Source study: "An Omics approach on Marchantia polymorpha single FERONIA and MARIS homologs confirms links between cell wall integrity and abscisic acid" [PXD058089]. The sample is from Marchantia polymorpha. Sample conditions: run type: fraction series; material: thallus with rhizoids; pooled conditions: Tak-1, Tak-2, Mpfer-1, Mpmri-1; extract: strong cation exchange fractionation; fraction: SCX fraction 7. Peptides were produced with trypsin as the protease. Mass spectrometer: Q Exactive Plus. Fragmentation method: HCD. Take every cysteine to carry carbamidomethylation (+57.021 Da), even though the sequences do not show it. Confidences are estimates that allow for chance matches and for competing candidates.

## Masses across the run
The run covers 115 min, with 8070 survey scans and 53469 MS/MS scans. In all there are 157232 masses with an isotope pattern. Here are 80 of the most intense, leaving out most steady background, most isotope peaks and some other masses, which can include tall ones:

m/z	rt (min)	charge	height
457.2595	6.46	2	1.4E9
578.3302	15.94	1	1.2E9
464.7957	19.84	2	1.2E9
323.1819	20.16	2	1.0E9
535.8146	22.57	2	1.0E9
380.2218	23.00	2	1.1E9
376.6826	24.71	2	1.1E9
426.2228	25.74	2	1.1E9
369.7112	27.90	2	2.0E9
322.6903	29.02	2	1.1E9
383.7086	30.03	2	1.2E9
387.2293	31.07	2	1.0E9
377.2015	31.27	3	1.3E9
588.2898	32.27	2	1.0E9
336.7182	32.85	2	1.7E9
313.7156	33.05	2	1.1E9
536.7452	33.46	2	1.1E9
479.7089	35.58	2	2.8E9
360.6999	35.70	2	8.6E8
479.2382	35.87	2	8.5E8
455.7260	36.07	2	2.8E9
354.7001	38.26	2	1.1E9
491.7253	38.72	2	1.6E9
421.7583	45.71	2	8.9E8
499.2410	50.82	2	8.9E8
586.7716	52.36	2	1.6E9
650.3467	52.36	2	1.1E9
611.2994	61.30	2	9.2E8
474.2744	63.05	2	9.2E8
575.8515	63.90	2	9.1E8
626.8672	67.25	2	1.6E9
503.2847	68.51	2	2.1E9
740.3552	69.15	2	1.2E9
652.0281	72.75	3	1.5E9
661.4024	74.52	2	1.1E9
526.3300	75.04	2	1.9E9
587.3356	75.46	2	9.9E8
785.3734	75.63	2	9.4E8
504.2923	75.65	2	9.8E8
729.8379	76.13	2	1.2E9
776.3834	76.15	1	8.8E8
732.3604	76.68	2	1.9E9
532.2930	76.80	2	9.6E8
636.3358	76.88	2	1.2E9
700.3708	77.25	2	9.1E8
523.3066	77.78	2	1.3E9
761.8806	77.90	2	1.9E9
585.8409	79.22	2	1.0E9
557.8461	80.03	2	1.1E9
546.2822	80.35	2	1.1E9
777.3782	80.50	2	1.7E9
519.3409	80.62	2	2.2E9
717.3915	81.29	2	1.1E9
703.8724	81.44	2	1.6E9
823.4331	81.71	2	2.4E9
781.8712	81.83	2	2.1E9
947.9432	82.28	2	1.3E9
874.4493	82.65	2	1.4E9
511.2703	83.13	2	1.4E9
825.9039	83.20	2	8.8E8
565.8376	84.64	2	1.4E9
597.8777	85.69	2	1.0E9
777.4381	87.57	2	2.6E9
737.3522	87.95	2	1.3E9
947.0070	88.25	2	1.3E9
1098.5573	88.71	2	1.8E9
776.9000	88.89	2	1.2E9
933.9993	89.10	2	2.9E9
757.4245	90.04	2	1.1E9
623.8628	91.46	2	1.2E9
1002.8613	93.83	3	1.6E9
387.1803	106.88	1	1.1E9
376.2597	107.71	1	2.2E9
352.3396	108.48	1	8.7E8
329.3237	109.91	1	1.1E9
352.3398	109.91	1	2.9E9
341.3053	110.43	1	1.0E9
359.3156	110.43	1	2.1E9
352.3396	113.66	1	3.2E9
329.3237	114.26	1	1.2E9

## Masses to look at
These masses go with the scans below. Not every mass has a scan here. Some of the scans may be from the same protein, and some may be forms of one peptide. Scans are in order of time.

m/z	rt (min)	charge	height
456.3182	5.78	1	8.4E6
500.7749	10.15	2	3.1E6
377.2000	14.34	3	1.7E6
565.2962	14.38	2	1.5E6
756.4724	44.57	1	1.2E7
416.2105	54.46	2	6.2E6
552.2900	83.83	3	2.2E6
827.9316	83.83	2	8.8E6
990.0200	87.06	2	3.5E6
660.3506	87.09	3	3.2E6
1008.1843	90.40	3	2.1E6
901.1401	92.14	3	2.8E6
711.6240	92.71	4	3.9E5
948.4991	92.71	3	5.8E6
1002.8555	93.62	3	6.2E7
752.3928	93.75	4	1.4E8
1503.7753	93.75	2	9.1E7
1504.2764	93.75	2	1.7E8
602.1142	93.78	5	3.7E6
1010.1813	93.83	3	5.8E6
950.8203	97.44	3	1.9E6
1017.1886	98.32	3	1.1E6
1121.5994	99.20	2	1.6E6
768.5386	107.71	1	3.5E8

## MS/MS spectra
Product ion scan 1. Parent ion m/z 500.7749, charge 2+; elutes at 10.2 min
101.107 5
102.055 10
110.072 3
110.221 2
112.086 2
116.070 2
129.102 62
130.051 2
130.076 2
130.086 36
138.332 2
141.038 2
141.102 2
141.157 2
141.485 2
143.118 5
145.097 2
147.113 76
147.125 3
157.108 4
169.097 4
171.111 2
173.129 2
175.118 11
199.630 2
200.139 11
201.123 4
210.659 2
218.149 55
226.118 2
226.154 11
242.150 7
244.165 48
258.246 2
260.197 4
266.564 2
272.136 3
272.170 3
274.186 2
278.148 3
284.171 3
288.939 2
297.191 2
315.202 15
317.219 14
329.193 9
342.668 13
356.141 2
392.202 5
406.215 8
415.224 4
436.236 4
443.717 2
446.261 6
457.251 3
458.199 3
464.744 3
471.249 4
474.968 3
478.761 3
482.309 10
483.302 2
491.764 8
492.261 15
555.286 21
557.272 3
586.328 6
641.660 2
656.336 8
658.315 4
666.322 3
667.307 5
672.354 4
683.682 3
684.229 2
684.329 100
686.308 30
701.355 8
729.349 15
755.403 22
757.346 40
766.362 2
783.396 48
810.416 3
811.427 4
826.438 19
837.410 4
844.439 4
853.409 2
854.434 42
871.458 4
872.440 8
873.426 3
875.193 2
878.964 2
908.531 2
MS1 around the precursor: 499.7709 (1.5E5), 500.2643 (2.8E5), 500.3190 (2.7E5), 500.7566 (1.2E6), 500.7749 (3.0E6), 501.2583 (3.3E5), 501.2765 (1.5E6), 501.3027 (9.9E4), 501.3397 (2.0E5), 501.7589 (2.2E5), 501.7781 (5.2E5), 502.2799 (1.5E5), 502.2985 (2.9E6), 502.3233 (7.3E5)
Sequences that fit: {"RATPEEVAK": "almost certain, 99%"}
Labelled peaks:
y1 147.11
y2 218.15
y3 317.22
y4 446.26
y6 672.35
y8 844.44
b3 329.19
b5 555.29
b5^2+ 278.15
b6 684.33
b6^2+ 342.67
b7 783.40
b7^2+ 392.20
b8 854.43
y1-H2O 129.10
y1-NH3 130.09
y2-H2O 200.14
y2-NH3 201.12
b6-H2O 666.32
b6-NH3 667.31
b8-NH3 837.41
a6 656.34
a7 755.40
a8 826.44
p-H2O^2+ 491.76
p-NH3^2+ 492.26
internal VA-CO 143.12
internal VA 171.11
imm(K) 101.11
imm(E) 102.06
imm(R-NH3) 112.09

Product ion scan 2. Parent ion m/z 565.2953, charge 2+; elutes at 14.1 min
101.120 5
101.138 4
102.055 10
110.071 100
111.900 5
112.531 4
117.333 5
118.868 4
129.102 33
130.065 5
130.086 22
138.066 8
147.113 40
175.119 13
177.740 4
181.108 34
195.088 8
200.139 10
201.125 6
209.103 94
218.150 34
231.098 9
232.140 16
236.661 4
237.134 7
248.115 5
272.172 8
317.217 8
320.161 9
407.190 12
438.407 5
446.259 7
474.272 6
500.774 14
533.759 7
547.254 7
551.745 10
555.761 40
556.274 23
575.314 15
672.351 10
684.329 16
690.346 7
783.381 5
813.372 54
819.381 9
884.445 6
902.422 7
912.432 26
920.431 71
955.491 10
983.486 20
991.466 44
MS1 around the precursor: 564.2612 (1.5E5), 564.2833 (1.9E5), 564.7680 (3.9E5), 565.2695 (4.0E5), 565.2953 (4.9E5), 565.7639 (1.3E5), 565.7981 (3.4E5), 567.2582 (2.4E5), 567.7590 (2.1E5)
Against scan 1, the neutral mass is about 129.04 Da heavier. Shared peaks include that scan's y1, y2, y3, y4 and y6. Shifted by that mass, divided by the ion's charge: that scan's b5 to 684.33 (b6 here), b6 to 813.37 (b7 here), b6^2+ to 407.19 (b7^2+ here), b7 to 912.43 (b8 here), b8 to 983.49 (b9 here).
Sequences that fit: {"ERATPEEVAK": "almost certain, 99%"}
Labelled peaks:
y1 147.11
y2 218.15
y3 317.22
y4 446.26
y6 672.35
y9^2+ 500.77
b6 684.33
b7 813.37
b7^2+ 407.19
b8 912.43
b9 983.49
y1-H2O 129.10
y1-NH3 130.09
y2-H2O 200.14
y2-NH3 201.13
a1 102.06
a8 884.45
Further peaks fit a co-eluting peptide: HATEDTIEGR, 2+, precursor 564.77. Ions: y1 175.12, b2 209.10, y2 232.14, y5 575.31, y7 819.38, y8 920.43, y9 991.47

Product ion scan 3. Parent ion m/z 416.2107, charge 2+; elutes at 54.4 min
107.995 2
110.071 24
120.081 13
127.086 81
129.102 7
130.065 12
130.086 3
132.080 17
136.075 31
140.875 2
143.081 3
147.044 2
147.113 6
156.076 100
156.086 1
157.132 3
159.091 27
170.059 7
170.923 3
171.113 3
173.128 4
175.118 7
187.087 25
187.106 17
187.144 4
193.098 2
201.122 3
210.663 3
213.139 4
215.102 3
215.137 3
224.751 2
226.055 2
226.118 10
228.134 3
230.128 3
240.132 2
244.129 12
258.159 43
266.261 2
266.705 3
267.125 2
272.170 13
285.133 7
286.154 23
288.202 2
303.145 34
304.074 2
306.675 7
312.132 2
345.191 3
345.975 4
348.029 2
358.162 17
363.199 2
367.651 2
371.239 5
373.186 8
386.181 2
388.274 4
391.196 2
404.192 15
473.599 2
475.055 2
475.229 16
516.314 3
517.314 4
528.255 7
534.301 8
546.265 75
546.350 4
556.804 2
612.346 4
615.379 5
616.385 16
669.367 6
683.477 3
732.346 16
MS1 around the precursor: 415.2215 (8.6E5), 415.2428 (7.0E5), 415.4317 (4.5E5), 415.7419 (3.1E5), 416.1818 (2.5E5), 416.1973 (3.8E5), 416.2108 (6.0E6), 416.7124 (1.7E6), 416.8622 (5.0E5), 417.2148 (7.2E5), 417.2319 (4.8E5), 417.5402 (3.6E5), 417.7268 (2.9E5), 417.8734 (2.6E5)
Sequences that fit: {"VWAATFH": "almost certain, 99%"}
Labelled peaks:
y1 156.08
y2 303.15
y3 404.19
y4 475.23
y5 546.27
y6 732.35
b2 286.15
y2-H2O 285.13
y3-H2O 386.18
y5-H2O 528.26
a2 258.16
internal AA 143.08
internal AAT-H2O 226.12
internal AAT 244.13
internal AATF 391.20
imm(H) 110.07
imm(F) 120.08
imm(W) 159.09

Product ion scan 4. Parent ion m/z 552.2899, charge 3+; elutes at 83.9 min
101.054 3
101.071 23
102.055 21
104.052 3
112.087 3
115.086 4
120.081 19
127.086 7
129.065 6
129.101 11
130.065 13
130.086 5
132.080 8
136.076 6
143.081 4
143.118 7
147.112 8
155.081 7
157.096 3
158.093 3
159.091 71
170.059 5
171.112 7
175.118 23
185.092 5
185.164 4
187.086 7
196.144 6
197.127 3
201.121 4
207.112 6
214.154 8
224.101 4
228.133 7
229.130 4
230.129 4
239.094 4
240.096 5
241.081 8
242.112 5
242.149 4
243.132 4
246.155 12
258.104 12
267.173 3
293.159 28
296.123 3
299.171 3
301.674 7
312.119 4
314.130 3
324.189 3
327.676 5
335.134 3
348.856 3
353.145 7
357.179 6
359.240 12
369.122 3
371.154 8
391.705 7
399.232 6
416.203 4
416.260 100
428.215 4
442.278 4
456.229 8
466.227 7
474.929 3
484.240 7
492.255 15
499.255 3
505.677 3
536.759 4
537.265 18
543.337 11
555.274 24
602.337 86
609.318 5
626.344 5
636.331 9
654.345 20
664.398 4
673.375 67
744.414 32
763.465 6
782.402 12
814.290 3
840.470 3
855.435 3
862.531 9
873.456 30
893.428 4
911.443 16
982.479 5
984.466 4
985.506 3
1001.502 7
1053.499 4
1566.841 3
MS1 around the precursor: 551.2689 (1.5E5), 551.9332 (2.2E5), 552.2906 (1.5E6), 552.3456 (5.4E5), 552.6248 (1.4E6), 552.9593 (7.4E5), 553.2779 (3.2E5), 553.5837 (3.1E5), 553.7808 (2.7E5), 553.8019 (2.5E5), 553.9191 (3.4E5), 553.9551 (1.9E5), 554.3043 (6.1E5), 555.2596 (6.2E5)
Sequences that fit: {"GPSELAVQEAAWGLAR": "almost certain, 99%"}
Labelled peaks:
y1 175.12
y2 246.16
y3 359.24
y4 416.26
y5 602.34
y5^2+ 301.67
y6 673.38
y7 744.41
y8 873.46
b2 155.08
b3 242.11
b4 371.15
b5 484.24
b6 555.27
b7 654.35
b8 782.40
b9 911.44
b10 982.48
y1-NH3 158.09
y2-NH3 229.13
y4-NH3 399.23
y5-NH3^2+ 293.16
y9-H2O^2+ 492.26
b3-H2O 224.10
b4-H2O 353.15
b5-H2O 466.23
b6-H2O 537.27
b7-H2O 636.33
b9-H2O 893.43
a2 127.09
a7 626.34
internal AA-CO 115.09
internal AA 143.08
internal AV-CO 143.12
internal PS-CO 157.10
internal AV 171.11
internal PS 185.09
internal VQ 228.13
internal GLA 242.15
internal EL 243.13
internal AVQ 299.17
internal AVQE 428.22
imm(Q) 101.07
imm(E) 102.06
imm(R-NH3) 112.09
imm(W) 159.09

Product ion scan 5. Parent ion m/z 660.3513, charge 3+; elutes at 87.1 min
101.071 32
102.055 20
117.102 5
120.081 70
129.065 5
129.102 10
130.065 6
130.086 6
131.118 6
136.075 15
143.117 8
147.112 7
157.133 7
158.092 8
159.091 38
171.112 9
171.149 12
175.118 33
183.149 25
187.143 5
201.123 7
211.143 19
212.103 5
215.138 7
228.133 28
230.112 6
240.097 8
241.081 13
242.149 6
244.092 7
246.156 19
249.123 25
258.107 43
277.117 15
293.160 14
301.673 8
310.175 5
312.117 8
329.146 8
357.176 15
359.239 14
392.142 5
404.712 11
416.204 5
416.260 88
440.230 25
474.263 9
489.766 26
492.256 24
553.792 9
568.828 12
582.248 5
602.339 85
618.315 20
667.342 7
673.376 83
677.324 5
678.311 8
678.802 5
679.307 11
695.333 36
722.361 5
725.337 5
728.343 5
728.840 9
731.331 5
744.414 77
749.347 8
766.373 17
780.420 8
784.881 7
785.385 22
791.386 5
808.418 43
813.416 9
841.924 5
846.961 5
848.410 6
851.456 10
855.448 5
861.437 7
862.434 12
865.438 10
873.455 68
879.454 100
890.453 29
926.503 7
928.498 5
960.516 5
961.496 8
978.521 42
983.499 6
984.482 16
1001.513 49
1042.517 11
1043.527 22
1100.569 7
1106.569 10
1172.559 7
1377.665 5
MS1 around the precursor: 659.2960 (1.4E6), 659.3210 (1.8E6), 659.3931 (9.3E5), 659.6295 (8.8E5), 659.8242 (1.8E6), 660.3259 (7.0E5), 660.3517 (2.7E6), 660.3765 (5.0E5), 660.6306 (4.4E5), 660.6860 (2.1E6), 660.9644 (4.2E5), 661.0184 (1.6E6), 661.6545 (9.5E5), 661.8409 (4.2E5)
Against scan 4, the neutral mass is about 324.18 Da heavier. The peaks in common include scan 4's y2, y3, y4, y5, y5^2+, y6, y7 and y8. Shifted by that mass: scan 4's b4 to 695.33 (b7 here), b5 to 808.42 (b8 here), b6 to 879.45 (b9 here), b7 to 978.52 (b10 here).
Sequences that fit: {"IPNGPSELAVQEAAWGLAR": "highly likely, 95%"}
Labelled peaks:
y1 175.12
y2 246.16
y3 359.24
y4 416.26
y5 602.34
y5^2+ 301.67
y6 673.38
y7 744.41
y8 873.46
y9 1001.51
b2 211.14
b7 695.33
b8 808.42
b9 879.45
b10 978.52
y1-NH3 158.09
y5-NH3^2+ 293.16
y8-H2O 855.45
y9-H2O 983.50
y9-NH3 984.48
y9-H2O^2+ 492.26
b7-H2O 677.32
b7-NH3 678.31
b8-NH3 791.39
b9-H2O 861.44
b9-NH3 862.43
b10-H2O 960.52
b10-NH3 961.50
a2 183.15
a7 667.34
a8 780.42
a9 851.46
internal AV-CO 143.12
internal AV 171.11
internal PN 212.10
internal VQ 228.13
internal QE-CO 230.11
internal QE-H2O 240.10
internal GLA 242.15
internal QE 258.11
internal QEA 329.15
internal VQE 357.18
internal PNGPSE 582.25
imm(Q) 101.07
imm(E) 102.06
imm(W) 159.09

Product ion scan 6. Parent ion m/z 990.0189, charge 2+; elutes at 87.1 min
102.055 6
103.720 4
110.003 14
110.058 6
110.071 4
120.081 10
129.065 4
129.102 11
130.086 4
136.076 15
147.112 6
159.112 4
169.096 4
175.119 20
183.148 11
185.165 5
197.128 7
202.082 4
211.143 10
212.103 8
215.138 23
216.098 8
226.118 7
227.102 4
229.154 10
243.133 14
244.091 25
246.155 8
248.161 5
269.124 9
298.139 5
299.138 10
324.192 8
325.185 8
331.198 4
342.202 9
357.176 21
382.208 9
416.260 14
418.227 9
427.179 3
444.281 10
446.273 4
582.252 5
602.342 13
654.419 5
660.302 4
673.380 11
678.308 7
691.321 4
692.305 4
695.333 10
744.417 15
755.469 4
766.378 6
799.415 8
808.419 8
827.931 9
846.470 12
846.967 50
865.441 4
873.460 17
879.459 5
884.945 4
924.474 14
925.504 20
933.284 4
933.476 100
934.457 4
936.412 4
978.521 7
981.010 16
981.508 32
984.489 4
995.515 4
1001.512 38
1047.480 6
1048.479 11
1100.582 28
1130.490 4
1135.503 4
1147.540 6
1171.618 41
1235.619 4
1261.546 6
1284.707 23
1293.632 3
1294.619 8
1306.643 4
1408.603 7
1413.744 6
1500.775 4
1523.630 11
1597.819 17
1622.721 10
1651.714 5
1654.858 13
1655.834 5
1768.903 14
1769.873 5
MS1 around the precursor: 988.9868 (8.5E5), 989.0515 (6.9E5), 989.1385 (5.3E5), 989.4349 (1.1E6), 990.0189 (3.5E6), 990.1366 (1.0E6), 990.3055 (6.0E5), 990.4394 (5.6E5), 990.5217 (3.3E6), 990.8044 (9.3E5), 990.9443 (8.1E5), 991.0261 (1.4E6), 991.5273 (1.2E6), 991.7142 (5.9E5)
Same neutral mass as scan 5, in a different charge state and at about the same time. Shared peaks include that scan's y1, y2, y4, y5, y6, y7, y8 and y9.
Sequences that fit: {"IPNGPSELAVQEAAWGLAR": "almost certain, 99%"}
Labelled peaks:
y1 175.12
y2 246.16
y4 416.26
y5 602.34
y6 673.38
y7 744.42
y8 873.46
y9 1001.51
y10 1100.58
y11 1171.62
y12 1284.71
y13 1413.74
y14 1500.78
y15 1597.82
y15^2+ 799.42
y16 1654.86
y16^2+ 827.93
y17 1768.90
y17^2+ 884.95
y18^2+ 933.48
b2 211.14
b3 325.19
b4 382.21
b7 695.33
b8 808.42
b9 879.46
b10 978.52
b12 1235.62
b13 1306.64
y9-NH3 984.49
y18-H2O^2+ 924.47
b7-NH3 678.31
a2 183.15
p-H2O^2+ 981.01
p-NH3^2+ 981.51
internal PN 212.10
internal EL-CO 215.14
internal EL 243.13
internal PNG 269.12
internal VQE 357.18
internal PNGPSE 582.25
imm(E) 102.06

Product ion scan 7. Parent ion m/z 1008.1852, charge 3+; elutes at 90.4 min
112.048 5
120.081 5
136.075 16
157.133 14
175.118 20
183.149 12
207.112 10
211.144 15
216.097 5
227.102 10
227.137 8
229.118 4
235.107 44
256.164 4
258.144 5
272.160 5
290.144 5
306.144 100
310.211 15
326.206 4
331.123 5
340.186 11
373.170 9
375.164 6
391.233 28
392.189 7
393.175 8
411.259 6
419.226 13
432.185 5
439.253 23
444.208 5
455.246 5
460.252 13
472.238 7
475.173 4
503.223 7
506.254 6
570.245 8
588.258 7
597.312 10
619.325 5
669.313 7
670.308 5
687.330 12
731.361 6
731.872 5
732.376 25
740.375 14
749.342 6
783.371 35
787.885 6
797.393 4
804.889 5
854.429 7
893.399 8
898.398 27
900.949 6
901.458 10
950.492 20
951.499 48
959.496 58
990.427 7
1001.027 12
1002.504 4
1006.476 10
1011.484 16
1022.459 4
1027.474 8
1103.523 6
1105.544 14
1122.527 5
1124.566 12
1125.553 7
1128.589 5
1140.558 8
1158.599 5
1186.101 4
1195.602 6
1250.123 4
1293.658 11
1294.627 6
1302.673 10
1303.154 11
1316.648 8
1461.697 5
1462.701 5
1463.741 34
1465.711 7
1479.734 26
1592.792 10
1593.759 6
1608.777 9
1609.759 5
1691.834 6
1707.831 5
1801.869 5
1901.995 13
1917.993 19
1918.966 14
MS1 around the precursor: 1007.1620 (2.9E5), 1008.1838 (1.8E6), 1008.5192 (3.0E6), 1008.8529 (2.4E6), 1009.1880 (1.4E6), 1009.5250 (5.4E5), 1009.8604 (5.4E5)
Sequences that fit: unassigned

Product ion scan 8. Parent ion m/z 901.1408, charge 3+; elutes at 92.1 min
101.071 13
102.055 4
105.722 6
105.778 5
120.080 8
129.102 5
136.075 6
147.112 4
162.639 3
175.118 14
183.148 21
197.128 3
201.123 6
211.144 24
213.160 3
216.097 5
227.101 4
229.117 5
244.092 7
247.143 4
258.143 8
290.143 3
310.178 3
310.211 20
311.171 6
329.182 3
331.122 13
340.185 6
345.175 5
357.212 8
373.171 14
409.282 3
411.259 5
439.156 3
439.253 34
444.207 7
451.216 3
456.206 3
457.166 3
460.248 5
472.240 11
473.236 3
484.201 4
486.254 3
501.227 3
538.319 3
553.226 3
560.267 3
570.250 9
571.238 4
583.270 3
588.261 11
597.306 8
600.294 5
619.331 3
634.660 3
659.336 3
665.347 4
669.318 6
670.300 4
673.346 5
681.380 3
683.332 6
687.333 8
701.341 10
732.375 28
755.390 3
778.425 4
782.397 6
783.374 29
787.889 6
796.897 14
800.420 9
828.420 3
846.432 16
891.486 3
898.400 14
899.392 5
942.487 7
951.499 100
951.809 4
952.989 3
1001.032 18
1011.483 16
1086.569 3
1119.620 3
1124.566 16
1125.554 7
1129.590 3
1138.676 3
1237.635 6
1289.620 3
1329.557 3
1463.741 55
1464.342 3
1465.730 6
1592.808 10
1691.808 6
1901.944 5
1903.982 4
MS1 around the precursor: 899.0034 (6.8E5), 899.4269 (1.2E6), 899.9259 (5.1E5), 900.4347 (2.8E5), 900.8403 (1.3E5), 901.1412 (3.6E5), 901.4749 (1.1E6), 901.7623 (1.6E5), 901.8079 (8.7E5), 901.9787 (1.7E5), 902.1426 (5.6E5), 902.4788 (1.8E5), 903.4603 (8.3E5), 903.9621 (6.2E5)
Sequences that fit: {"ISQDSGLVPIVEPEILLDGEHGIDR": "almost certain, 99%"}
Labelled peaks:
y1 175.12
y2 290.14
y4 460.25
y5 597.31
y7 783.37
y8 898.40
y9 1011.48
y10 1124.57
y11^2+ 619.33
y13 1463.74
y13^2+ 732.38
y14^2+ 796.90
y15^2+ 846.43
y17^2+ 951.50
y18^2+ 1001.03
y21^2+ 1129.59
b2 201.12
b3 329.18
b4 444.21
b6 588.26
b7 701.34
b8 800.42
y14-H2O^2+ 787.89
y17-H2O^2+ 942.49
b3-H2O 311.17
b6-H2O 570.25
b6-NH3 571.24
b7-H2O 683.33
b8-H2O 782.40
a6 560.27
a7 673.35
internal PI-CO 183.15
internal VP 197.13
internal PI 211.14
internal LV 213.16
internal SQ 216.10
internal EP 227.10
internal VE 229.12
internal QD 244.09
internal SGL 258.14
internal LVP 310.21
internal SQD 331.12
internal PEI 340.19
internal SGLV 357.21
internal DSGL 373.17
internal VPIV 409.28
internal DGEH 439.16
internal PIVE 439.25
internal PIVEPE 665.35
internal PEILLD 681.38
imm(Q) 101.07
imm(E) 102.06

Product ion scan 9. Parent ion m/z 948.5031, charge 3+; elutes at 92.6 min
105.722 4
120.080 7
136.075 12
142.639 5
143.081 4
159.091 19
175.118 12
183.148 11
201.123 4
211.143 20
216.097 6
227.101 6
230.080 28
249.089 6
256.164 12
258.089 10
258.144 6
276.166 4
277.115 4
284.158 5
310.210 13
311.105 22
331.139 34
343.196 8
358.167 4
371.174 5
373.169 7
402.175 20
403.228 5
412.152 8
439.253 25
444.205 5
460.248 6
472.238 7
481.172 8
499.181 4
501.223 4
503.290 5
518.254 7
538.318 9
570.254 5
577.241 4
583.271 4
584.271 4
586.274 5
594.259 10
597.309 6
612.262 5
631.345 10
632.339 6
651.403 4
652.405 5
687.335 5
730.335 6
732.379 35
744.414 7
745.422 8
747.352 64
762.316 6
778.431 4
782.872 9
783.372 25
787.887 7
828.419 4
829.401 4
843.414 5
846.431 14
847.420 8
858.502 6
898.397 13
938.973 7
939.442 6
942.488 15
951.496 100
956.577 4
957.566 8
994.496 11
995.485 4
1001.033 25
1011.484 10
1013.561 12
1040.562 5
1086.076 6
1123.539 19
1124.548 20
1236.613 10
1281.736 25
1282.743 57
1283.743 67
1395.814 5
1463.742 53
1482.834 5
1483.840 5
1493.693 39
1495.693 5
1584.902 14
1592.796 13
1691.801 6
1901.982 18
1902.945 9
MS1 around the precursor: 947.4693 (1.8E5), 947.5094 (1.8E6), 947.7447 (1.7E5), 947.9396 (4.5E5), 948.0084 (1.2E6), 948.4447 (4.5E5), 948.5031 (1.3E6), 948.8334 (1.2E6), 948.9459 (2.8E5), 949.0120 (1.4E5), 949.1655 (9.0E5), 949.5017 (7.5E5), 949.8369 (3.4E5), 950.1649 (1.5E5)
Relative to scan 8, the neutral mass is about 142.09 Da heavier. The peaks in common include scan 8's y8, y9, y10, y13, y13^2+, y15^2+, y17^2+ and y18^2+. Moved by the same mass: that scan's b6 to 730.34 (b8 here), b7 to 843.41 (b9 here), b8 to 942.49 (b10 here).
Sequences that fit: {"AAISQDSGLVPIVEPEILLDGEHGIDR": "highly likely, 90%"}
Labelled peaks:
y1 175.12
y3 403.23
y4 460.25
y5 597.31
y7 783.37
y8 898.40
y9 1011.48
y10 1124.55
y13 1463.74
y13^2+ 732.38
y14 1592.80
y15^2+ 846.43
y17 1901.98
y17^2+ 951.50
y18^2+ 1001.03
y20^2+ 1086.08
b2 143.08
b3 256.16
b4 343.20
b6 586.27
b8 730.34
b9 843.41
b10 942.49
y14-H2O^2+ 787.89
internal SGL 258.14
internal LVP 310.21
internal DSGL 373.17
internal PIVE 439.25
internal ISQD 444.21

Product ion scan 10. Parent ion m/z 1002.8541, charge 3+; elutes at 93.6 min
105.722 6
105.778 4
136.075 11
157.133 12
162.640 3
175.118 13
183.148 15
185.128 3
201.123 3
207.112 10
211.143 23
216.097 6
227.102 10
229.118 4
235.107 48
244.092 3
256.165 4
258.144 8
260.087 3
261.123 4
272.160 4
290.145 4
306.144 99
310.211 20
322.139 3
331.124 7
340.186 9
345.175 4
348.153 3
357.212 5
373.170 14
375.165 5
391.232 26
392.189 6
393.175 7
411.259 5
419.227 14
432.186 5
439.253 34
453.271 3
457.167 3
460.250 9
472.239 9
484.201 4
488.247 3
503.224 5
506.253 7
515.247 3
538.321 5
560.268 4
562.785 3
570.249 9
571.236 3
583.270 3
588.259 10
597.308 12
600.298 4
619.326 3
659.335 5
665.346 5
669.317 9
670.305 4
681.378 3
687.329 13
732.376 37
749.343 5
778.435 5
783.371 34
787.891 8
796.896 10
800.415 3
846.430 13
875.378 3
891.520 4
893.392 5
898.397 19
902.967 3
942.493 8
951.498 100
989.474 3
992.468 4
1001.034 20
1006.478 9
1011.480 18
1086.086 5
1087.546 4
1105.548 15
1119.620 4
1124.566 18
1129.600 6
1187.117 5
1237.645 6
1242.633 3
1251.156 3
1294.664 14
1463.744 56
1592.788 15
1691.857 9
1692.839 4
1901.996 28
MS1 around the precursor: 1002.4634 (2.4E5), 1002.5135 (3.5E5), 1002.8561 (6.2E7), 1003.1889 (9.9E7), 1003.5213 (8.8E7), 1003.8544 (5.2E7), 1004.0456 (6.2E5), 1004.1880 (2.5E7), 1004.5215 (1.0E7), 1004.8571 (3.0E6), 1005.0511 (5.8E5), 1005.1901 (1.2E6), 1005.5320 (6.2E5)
Against scan 9, the neutral mass is about 163.05 Da heavier. Recurring here: scan 9's y13, y13^2+, y14, y15^2+, y17, y17^2+, y18^2+ and y20^2+. Shifted by that mass: scan 9's b3 to 419.23 (b4 here), b4 to 506.25 (b5 here), b6 to 749.34 (b7 here), b8 to 893.39 (b9 here), b9 to 1006.48 (b10 here).
Sequences that fit: {"YAAISQDSGLVPIVEPEILLDGEHGIDR": "almost certain, 99%"}
Labelled peaks:
y1 175.12
y2 290.15
y4 460.25
y5 597.31
y7 783.37
y7^2+ 392.19
y8 898.40
y9 1011.48
y10 1124.57
y10^2+ 562.79
y11 1237.65
y11^2+ 619.33
y13 1463.74
y13^2+ 732.38
y14 1592.79
y14^2+ 796.90
y15 1691.86
y15^2+ 846.43
y16^2+ 902.97
y17 1902.00
y17^2+ 951.50
y18^2+ 1001.03
y20^2+ 1086.09
y21^2+ 1129.60
y22^2+ 1187.12
y24^2+ 1294.66
b2 235.11
b3 306.14
b4 419.23
b5 506.25
b7 749.34
b9 893.39
b10 1006.48
b11 1105.55
y14-H2O^2+ 787.89
y17-H2O^2+ 942.49
y23-NH3^2+ 1242.63
b5-H2O 488.25
b9-H2O 875.38
b11-H2O 1087.55
a2 207.11
a4 391.23
internal AI-CO 157.13
internal PI-CO 183.15
internal AI 185.13
internal IS 201.12
internal PI 211.14
internal SQ 216.10
internal EP 227.10
internal VE 229.12
internal QD 244.09
internal AAI 256.17
internal SGL 258.14
internal DSG 260.09
internal AIS 272.16
internal LVP 310.21
internal SQD 331.12
internal PEI 340.19
internal SGLV 357.21
internal DSGL 373.17
internal PIVE 439.25
internal PEIL 453.27
internal PIVEPE 665.35
internal PEILLD 681.38
imm(Y) 136.08

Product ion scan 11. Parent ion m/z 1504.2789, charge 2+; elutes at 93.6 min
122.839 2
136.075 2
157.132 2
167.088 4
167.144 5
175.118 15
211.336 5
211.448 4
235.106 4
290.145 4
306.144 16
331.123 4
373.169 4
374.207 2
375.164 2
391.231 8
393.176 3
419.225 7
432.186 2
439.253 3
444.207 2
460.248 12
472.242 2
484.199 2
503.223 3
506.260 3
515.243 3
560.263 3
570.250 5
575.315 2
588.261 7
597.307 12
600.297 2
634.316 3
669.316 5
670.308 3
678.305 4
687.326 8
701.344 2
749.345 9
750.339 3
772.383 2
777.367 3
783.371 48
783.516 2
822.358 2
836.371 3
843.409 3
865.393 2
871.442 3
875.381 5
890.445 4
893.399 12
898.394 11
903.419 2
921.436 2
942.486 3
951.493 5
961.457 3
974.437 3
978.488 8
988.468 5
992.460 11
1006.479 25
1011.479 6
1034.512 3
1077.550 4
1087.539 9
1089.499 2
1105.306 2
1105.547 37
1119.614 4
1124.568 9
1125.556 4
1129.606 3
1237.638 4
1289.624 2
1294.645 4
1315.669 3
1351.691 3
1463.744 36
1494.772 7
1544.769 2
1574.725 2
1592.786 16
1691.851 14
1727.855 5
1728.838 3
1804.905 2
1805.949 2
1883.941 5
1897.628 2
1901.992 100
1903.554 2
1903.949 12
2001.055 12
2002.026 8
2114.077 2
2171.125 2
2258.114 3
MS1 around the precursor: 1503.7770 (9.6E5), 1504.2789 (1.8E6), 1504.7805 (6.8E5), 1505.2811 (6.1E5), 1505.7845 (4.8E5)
Sequences that fit: {"YAAISQDSGLVPIVEPEILLDGEHGIDR at M+1": "almost certain, 99%"}
Labelled peaks:
y1 175.12
y2 290.15
y4 460.25
y5 597.31
y7 783.37
y8 898.39
y9 1011.48
y10 1124.57
y11 1237.64
y13 1463.74
y14 1592.79
y15 1691.85
y17 1901.99
y17^2+ 951.49
y18 2001.06
y21^2+ 1129.61
y24^2+ 1294.65
b2 235.11
b3 306.14
b4 419.23
b5 506.26
b6 634.32
b7 749.35
b8 836.37
b9 893.40
b10 1006.48
b11 1105.55
b13 1315.67
y17-H2O^2+ 942.49
b9-H2O 875.38
b10-H2O 988.47
b11-H2O 1087.54
a4 391.23
a10 978.49
a11 1077.55
p-H2O^2+ 1494.77
internal SQD 331.12
internal DSGL 373.17
internal PIVE 439.25
internal ISQD 444.21
imm(Y) 136.08

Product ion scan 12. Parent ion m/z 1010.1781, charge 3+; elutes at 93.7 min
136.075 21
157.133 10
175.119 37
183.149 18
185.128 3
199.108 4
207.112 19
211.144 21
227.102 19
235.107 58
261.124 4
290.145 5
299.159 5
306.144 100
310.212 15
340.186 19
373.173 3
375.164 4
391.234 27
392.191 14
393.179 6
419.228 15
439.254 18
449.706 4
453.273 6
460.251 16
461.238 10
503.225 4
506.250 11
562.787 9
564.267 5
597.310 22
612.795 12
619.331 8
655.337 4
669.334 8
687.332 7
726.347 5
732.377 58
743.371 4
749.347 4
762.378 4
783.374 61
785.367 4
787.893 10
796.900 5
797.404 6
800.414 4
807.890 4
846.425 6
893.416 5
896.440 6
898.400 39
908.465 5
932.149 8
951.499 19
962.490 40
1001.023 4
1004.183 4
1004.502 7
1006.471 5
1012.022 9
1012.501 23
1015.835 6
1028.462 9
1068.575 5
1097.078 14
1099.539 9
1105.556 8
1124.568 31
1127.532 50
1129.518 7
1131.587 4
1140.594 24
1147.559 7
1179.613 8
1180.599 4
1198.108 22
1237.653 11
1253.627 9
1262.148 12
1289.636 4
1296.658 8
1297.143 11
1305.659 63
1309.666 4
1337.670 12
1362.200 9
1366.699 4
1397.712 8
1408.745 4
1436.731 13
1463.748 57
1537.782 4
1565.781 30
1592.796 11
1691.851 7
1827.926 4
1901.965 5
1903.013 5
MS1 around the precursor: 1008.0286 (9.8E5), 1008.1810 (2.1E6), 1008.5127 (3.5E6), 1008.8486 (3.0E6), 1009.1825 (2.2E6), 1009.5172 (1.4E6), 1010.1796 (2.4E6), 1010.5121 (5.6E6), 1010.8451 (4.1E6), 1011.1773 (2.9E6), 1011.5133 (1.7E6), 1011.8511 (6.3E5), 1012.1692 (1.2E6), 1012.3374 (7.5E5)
Sequences that fit: not identified

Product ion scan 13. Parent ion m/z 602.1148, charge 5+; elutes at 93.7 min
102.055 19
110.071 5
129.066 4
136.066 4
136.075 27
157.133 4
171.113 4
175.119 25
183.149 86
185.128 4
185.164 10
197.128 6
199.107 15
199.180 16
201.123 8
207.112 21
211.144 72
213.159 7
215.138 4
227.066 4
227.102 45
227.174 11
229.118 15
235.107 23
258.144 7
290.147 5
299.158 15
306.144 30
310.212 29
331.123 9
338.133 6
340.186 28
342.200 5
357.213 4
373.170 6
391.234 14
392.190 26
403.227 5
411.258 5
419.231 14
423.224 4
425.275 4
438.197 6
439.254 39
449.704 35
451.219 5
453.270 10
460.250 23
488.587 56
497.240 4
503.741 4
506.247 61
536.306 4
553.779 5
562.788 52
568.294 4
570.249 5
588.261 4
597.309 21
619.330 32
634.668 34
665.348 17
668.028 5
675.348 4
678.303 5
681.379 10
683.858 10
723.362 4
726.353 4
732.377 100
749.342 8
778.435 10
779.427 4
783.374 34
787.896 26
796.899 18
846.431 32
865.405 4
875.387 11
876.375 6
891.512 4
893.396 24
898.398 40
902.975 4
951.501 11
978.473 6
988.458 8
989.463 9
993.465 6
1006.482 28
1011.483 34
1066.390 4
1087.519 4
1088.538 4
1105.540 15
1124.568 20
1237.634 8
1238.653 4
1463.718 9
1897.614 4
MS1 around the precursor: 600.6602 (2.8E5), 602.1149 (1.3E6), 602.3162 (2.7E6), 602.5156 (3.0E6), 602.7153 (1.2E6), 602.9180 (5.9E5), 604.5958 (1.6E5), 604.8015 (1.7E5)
The same neutral mass as scan 10, at another charge and at about the same time. Recurring here: that scan's y10, y10^2+, y11^2+, y13^2+, y14^2+, y15^2+, y16^2+ and y17^2+.
Sequences that fit: {"YAAISQDSGLVPIVEPEILLDGEHGIDR": "almost certain, 99%"}
Labelled peaks:
y1 175.12
y2 290.15
y3 403.23
y4 460.25
y5 597.31
y5^2+ 299.16
y6 726.35
y7 783.37
y7^2+ 392.19
y8 898.40
y8^2+ 449.70
y9 1011.48
y9^2+ 506.25
y10 1124.57
y10^2+ 562.79
y11^2+ 619.33
y12^2+ 683.86
y13^2+ 732.38
y13^3+ 488.59
y14^2+ 796.90
y15^2+ 846.43
y16^2+ 902.98
y17^2+ 951.50
y17^3+ 634.67
b2 235.11
b3 306.14
b4 419.23
b7 749.34
b9 893.40
b10 1006.48
b11 1105.54
y9-H2O 993.47
y9-H2O^2+ 497.24
y10-H2O^2+ 553.78
y14-H2O^2+ 787.90
b9-H2O 875.39
b9-NH3 876.38
b10-NH3 989.46
a2 207.11
a4 391.23
a9 865.41
internal AI-CO 157.13
internal GL 171.11
internal PI-CO 183.15
internal AI 185.13
internal LV-CO 185.16
internal VP 197.13
internal EP-CO 199.11
internal IL-CO 199.18
internal IS 201.12
internal PI 211.14
internal LV 213.16
internal EP 227.10
internal IL 227.17
internal VE 229.12
internal SGL 258.14
internal LVP 310.21
internal SQD 331.12
internal PEI 340.19
internal IVE 342.20
internal SGLV 357.21
internal DSGL 373.17
internal PIVE 439.25
internal PEIL 453.27
internal PIVEP 536.31
internal PIVEPE 665.35
internal PEILLD 681.38
imm(E) 102.06
imm(H) 110.07
imm(Y) 136.08

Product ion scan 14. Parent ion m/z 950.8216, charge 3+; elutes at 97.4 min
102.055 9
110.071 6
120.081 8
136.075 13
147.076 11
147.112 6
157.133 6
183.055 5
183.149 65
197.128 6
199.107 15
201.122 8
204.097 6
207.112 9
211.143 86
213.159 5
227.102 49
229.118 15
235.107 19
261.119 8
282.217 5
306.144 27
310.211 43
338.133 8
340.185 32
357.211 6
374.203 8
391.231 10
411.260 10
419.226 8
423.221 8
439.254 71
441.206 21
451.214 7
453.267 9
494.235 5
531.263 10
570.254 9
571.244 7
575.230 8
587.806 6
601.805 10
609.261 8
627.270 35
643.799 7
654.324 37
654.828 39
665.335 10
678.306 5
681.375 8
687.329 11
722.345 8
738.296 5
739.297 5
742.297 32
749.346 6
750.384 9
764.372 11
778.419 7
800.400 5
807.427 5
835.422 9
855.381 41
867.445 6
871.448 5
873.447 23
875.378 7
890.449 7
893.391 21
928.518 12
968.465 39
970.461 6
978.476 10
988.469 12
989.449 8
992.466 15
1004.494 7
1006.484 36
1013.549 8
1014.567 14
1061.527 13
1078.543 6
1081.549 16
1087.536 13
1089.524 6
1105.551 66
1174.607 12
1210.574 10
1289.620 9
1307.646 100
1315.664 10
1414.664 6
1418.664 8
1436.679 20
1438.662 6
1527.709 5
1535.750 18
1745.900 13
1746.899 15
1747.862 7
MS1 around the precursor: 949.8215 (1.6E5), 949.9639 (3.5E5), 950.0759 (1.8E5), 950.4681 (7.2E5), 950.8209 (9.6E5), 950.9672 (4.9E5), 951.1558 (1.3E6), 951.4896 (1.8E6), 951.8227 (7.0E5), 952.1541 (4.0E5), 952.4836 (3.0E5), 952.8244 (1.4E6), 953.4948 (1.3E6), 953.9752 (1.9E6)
Relative to scan 13, this peptide measures about 156.09 Da lighter. Shared peaks include scan 13's b2, b3, b4, b7, b9, b10 and b11. Shifted by that mass: that scan's y5 to 441.21 (y4 here), y6 to 570.25 (y5 here), y7 to 627.27 (y6 here), y8 to 742.30 (y7 here), y9 to 855.38 (y8 here).
Sequences that fit: {"YAAISQDSGLVPIVEPEILLDGEHGID": "almost certain, 99%"}
Labelled peaks:
y4 441.21
y5 570.25
y6 627.27
y7 742.30
y8 855.38
y9 968.47
y10 1081.55
y11 1210.57
y12 1307.65
y12^2+ 654.32
y13 1436.68
y14 1535.75
y16 1745.90
y16^2+ 873.45
b2 235.11
b3 306.14
b4 419.23
b7 749.35
b9 893.39
b10 1006.48
b11 1105.55
y2-H2O 229.12
y6-H2O 609.26
y12-H2O 1289.62
y13-H2O 1418.66
b9-H2O 875.38
b10-H2O 988.47
b10-NH3 989.45
b11-H2O 1087.54
a2 207.11
a4 391.23
internal PI-CO 183.15
internal VP 197.13
internal EP-CO 199.11
internal IS 201.12
internal PI 211.14
internal LV 213.16
internal EP 227.10
internal LVP 310.21
internal PEI 340.19
internal SGLV 357.21
internal PIVE 439.25
internal PEIL 453.27
internal PEILLD 681.38
imm(E) 102.06
imm(H) 110.07
imm(Y) 136.08
y12^2+ isotope 654.83
y16 isotope 1746.90

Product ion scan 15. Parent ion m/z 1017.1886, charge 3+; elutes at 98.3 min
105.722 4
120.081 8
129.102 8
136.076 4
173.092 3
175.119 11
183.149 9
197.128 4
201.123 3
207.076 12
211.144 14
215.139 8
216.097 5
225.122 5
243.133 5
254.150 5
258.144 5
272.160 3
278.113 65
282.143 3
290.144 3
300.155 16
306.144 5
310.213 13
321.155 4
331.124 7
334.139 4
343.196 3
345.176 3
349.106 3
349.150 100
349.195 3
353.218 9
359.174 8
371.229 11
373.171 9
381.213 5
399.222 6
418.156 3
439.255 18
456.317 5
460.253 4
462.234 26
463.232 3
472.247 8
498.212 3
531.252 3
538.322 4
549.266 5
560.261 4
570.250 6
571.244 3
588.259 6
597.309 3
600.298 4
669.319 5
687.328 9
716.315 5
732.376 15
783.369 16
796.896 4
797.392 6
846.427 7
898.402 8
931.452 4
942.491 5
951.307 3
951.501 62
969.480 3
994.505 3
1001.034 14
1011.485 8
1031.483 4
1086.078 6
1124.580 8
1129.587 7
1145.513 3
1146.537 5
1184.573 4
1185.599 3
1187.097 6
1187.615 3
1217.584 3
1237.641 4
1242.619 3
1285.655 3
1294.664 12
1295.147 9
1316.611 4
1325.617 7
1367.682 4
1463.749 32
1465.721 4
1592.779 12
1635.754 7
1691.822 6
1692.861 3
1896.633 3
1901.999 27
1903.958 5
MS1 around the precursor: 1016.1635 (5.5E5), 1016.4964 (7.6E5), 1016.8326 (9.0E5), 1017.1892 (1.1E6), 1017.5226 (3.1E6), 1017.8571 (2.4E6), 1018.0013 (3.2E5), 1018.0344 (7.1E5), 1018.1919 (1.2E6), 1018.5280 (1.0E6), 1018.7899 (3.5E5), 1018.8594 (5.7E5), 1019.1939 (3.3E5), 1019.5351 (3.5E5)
Compared with scan 10, the neutral mass is about 43.00 Da heavier. Recurring here: that scan's y14^2+, y15^2+, y17, y17^2+, y18^2+, y20^2+, y21^2+ and y24^2+. Moved by the same mass: scan 10's b2 to 278.11, b3 to 349.15, b4 to 462.23, b5 to 549.27.
Sequences that fit: {"(carb)-YAAISQDSGLVPIVEPEILLDGEHGIDR": "highly likely, 90%"}
Labelled peaks:
y1 175.12
y2 290.14
y4 460.25
y5 597.31
y7 783.37
y8 898.40
y9 1011.49
y10 1124.58
y11 1237.64
y13 1463.75
y13^2+ 732.38
y14 1592.78
y14^2+ 796.90
y15^2+ 846.43
y17 1902.00
y17^2+ 951.50
y18^2+ 1001.03
y20^2+ 1086.08
y21^2+ 1129.59
y24^2+ 1294.66
b1 207.08
b2 278.11
b3 349.15
b4 462.23
b5 549.27
y17-H2O^2+ 942.49
y23-NH3^2+ 1242.62
y24-H2O^2+ 1285.66
b5-H2O 531.25
b10-H2O 1031.48
a3 321.16
internal PI-CO 183.15
internal VP 197.13
internal IS 201.12
internal PI 211.14
internal EI-CO 215.14
internal SQ 216.10
internal EI-H2O 225.12
internal EI 243.13
internal AIS-H2O 254.15
internal SGL 258.14
internal AIS 272.16
internal LVP 310.21
internal SQD 331.12
internal AAIS 343.20
internal DSGL 373.17
internal LLDG 399.22
internal SQDS 418.16
internal PIVE 439.26
imm(Y) 136.08
y14^2+ isotope 797.39

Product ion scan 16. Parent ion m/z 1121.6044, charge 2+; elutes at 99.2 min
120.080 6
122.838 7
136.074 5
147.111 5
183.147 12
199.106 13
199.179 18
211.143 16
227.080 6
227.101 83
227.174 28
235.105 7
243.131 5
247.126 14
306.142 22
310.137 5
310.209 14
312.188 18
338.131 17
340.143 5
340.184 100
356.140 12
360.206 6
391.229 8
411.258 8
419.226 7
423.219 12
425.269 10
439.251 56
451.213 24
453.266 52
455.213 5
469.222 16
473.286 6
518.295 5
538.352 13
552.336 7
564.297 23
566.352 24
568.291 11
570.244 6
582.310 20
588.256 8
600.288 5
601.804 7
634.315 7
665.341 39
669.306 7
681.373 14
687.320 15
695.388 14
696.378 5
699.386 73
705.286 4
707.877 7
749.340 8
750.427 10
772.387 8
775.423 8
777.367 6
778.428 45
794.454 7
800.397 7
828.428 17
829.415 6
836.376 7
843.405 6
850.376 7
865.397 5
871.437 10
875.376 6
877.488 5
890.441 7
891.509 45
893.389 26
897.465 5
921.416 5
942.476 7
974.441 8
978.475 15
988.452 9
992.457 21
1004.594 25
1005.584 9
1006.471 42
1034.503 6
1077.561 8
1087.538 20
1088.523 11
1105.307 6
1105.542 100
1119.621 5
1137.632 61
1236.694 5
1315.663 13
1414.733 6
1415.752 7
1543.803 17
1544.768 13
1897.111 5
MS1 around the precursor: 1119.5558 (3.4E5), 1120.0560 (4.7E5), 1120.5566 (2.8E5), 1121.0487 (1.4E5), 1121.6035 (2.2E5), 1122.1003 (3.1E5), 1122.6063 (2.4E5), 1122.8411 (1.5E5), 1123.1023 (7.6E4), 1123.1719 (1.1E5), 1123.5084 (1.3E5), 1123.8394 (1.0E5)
Relative to scan 14, the neutral mass is about 608.25 Da lighter. Recurring here: scan 14's b2, b3, b4, b7, b9, b10 and b11. Moved by the same mass: that scan's y8 to 247.13 (y2 here), y9 to 360.21 (y3 here), y12 to 699.39 (y6 here), y13 to 828.43 (y7 here), y16 to 1137.63 (y10 here).
Sequences that fit: {"YAAISQDSGLVPIVEPEILLD": "highly likely, 90%"}
Labelled peaks:
y2 247.13
y3 360.21
y4 473.29
y6 699.39
y7 828.43
y10 1137.63
y11 1236.69
b2 235.11
b3 306.14
b4 419.23
b6 634.32
b7 749.34
b8 836.38
b9 893.39
b10 1006.47
b11 1105.54
b13 1315.66
b14 1414.73
b15 1543.80
y6-H2O 681.37
y10-H2O 1119.62
b9-H2O 875.38
b10-H2O 988.45
b11-H2O 1087.54
b11-NH3 1088.52
a4 391.23
a9 865.40
a10 978.48
internal LVP 310.21
internal EPE-H2O 338.13
internal PEI 340.18
internal EPE 356.14
internal PIVE 439.25
internal PEIL 453.27
internal VEPE 455.21
internal EPEI 469.22
internal PEILL 566.35
internal PIVEPE 665.34
imm(Y) 136.07

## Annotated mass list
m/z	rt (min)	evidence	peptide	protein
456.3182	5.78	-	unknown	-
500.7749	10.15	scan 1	RATPEEVAK	Fructose-bisphosphate aldolase (A0A176W271)
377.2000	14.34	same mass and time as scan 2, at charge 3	ERATPEEVAK	Fructose-bisphosphate aldolase (A0A176W271)
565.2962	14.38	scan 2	ERATPEEVAK	Fructose-bisphosphate aldolase (A0A176W271)
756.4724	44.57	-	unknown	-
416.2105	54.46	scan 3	VWAATFH	Fructose-bisphosphate aldolase (A0A176W271)
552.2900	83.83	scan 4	GPSELAVQEAAWGLAR	Fructose-bisphosphate aldolase (A0A176W271)
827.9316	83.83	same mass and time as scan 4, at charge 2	GPSELAVQEAAWGLAR	Fructose-bisphosphate aldolase (A0A176W271)
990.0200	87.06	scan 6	IPNGPSELAVQEAAWGLAR	Fructose-bisphosphate aldolase (A0A176W271)
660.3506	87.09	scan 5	IPNGPSELAVQEAAWGLAR	Fructose-bisphosphate aldolase (A0A176W271)
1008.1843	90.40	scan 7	unknown	-
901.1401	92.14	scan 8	ISQDSGLVPIVEPEILLDGEHGIDR	Fructose-bisphosphate aldolase (A0A176W271)
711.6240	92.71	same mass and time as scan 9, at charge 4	AAISQDSGLVPIVEPEILLDGEHGIDR	Fructose-bisphosphate aldolase (A0A176W271)
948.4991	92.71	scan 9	AAISQDSGLVPIVEPEILLDGEHGIDR	Fructose-bisphosphate aldolase (A0A176W271)
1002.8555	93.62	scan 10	YAAISQDSGLVPIVEPEILLDGEHGIDR	Fructose-bisphosphate aldolase (A0A176W271)
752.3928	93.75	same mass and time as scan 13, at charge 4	YAAISQDSGLVPIVEPEILLDGEHGIDR	Fructose-bisphosphate aldolase (A0A176W271)
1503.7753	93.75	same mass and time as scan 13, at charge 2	YAAISQDSGLVPIVEPEILLDGEHGIDR	Fructose-bisphosphate aldolase (A0A176W271)
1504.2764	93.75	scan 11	YAAISQDSGLVPIVEPEILLDGEHGIDR at M+1	Fructose-bisphosphate aldolase (A0A176W271)
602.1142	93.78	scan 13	YAAISQDSGLVPIVEPEILLDGEHGIDR	Fructose-bisphosphate aldolase (A0A176W271)
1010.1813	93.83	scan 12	unknown	-
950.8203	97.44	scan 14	YAAISQDSGLVPIVEPEILLDGEHGID	Fructose-bisphosphate aldolase (A0A176W271)
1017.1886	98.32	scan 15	(carb)-YAAISQDSGLVPIVEPEILLDGEHGIDR	Fructose-bisphosphate aldolase (A0A176W271)
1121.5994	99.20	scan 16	YAAISQDSGLVPIVEPEILLD	Fructose-bisphosphate aldolase (A0A176W271)
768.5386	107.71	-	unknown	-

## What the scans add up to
- Scans 1, 2, 3, 4, 5, 6, 8, 9, 10, 11, 13, 14, 15 and 16: 10 peptides of Fructose-bisphosphate aldolase (AXG93_4542s1060, A0A176W271). These scans cover residues 192-238, 246-252 and 279-288 of its 398 residues.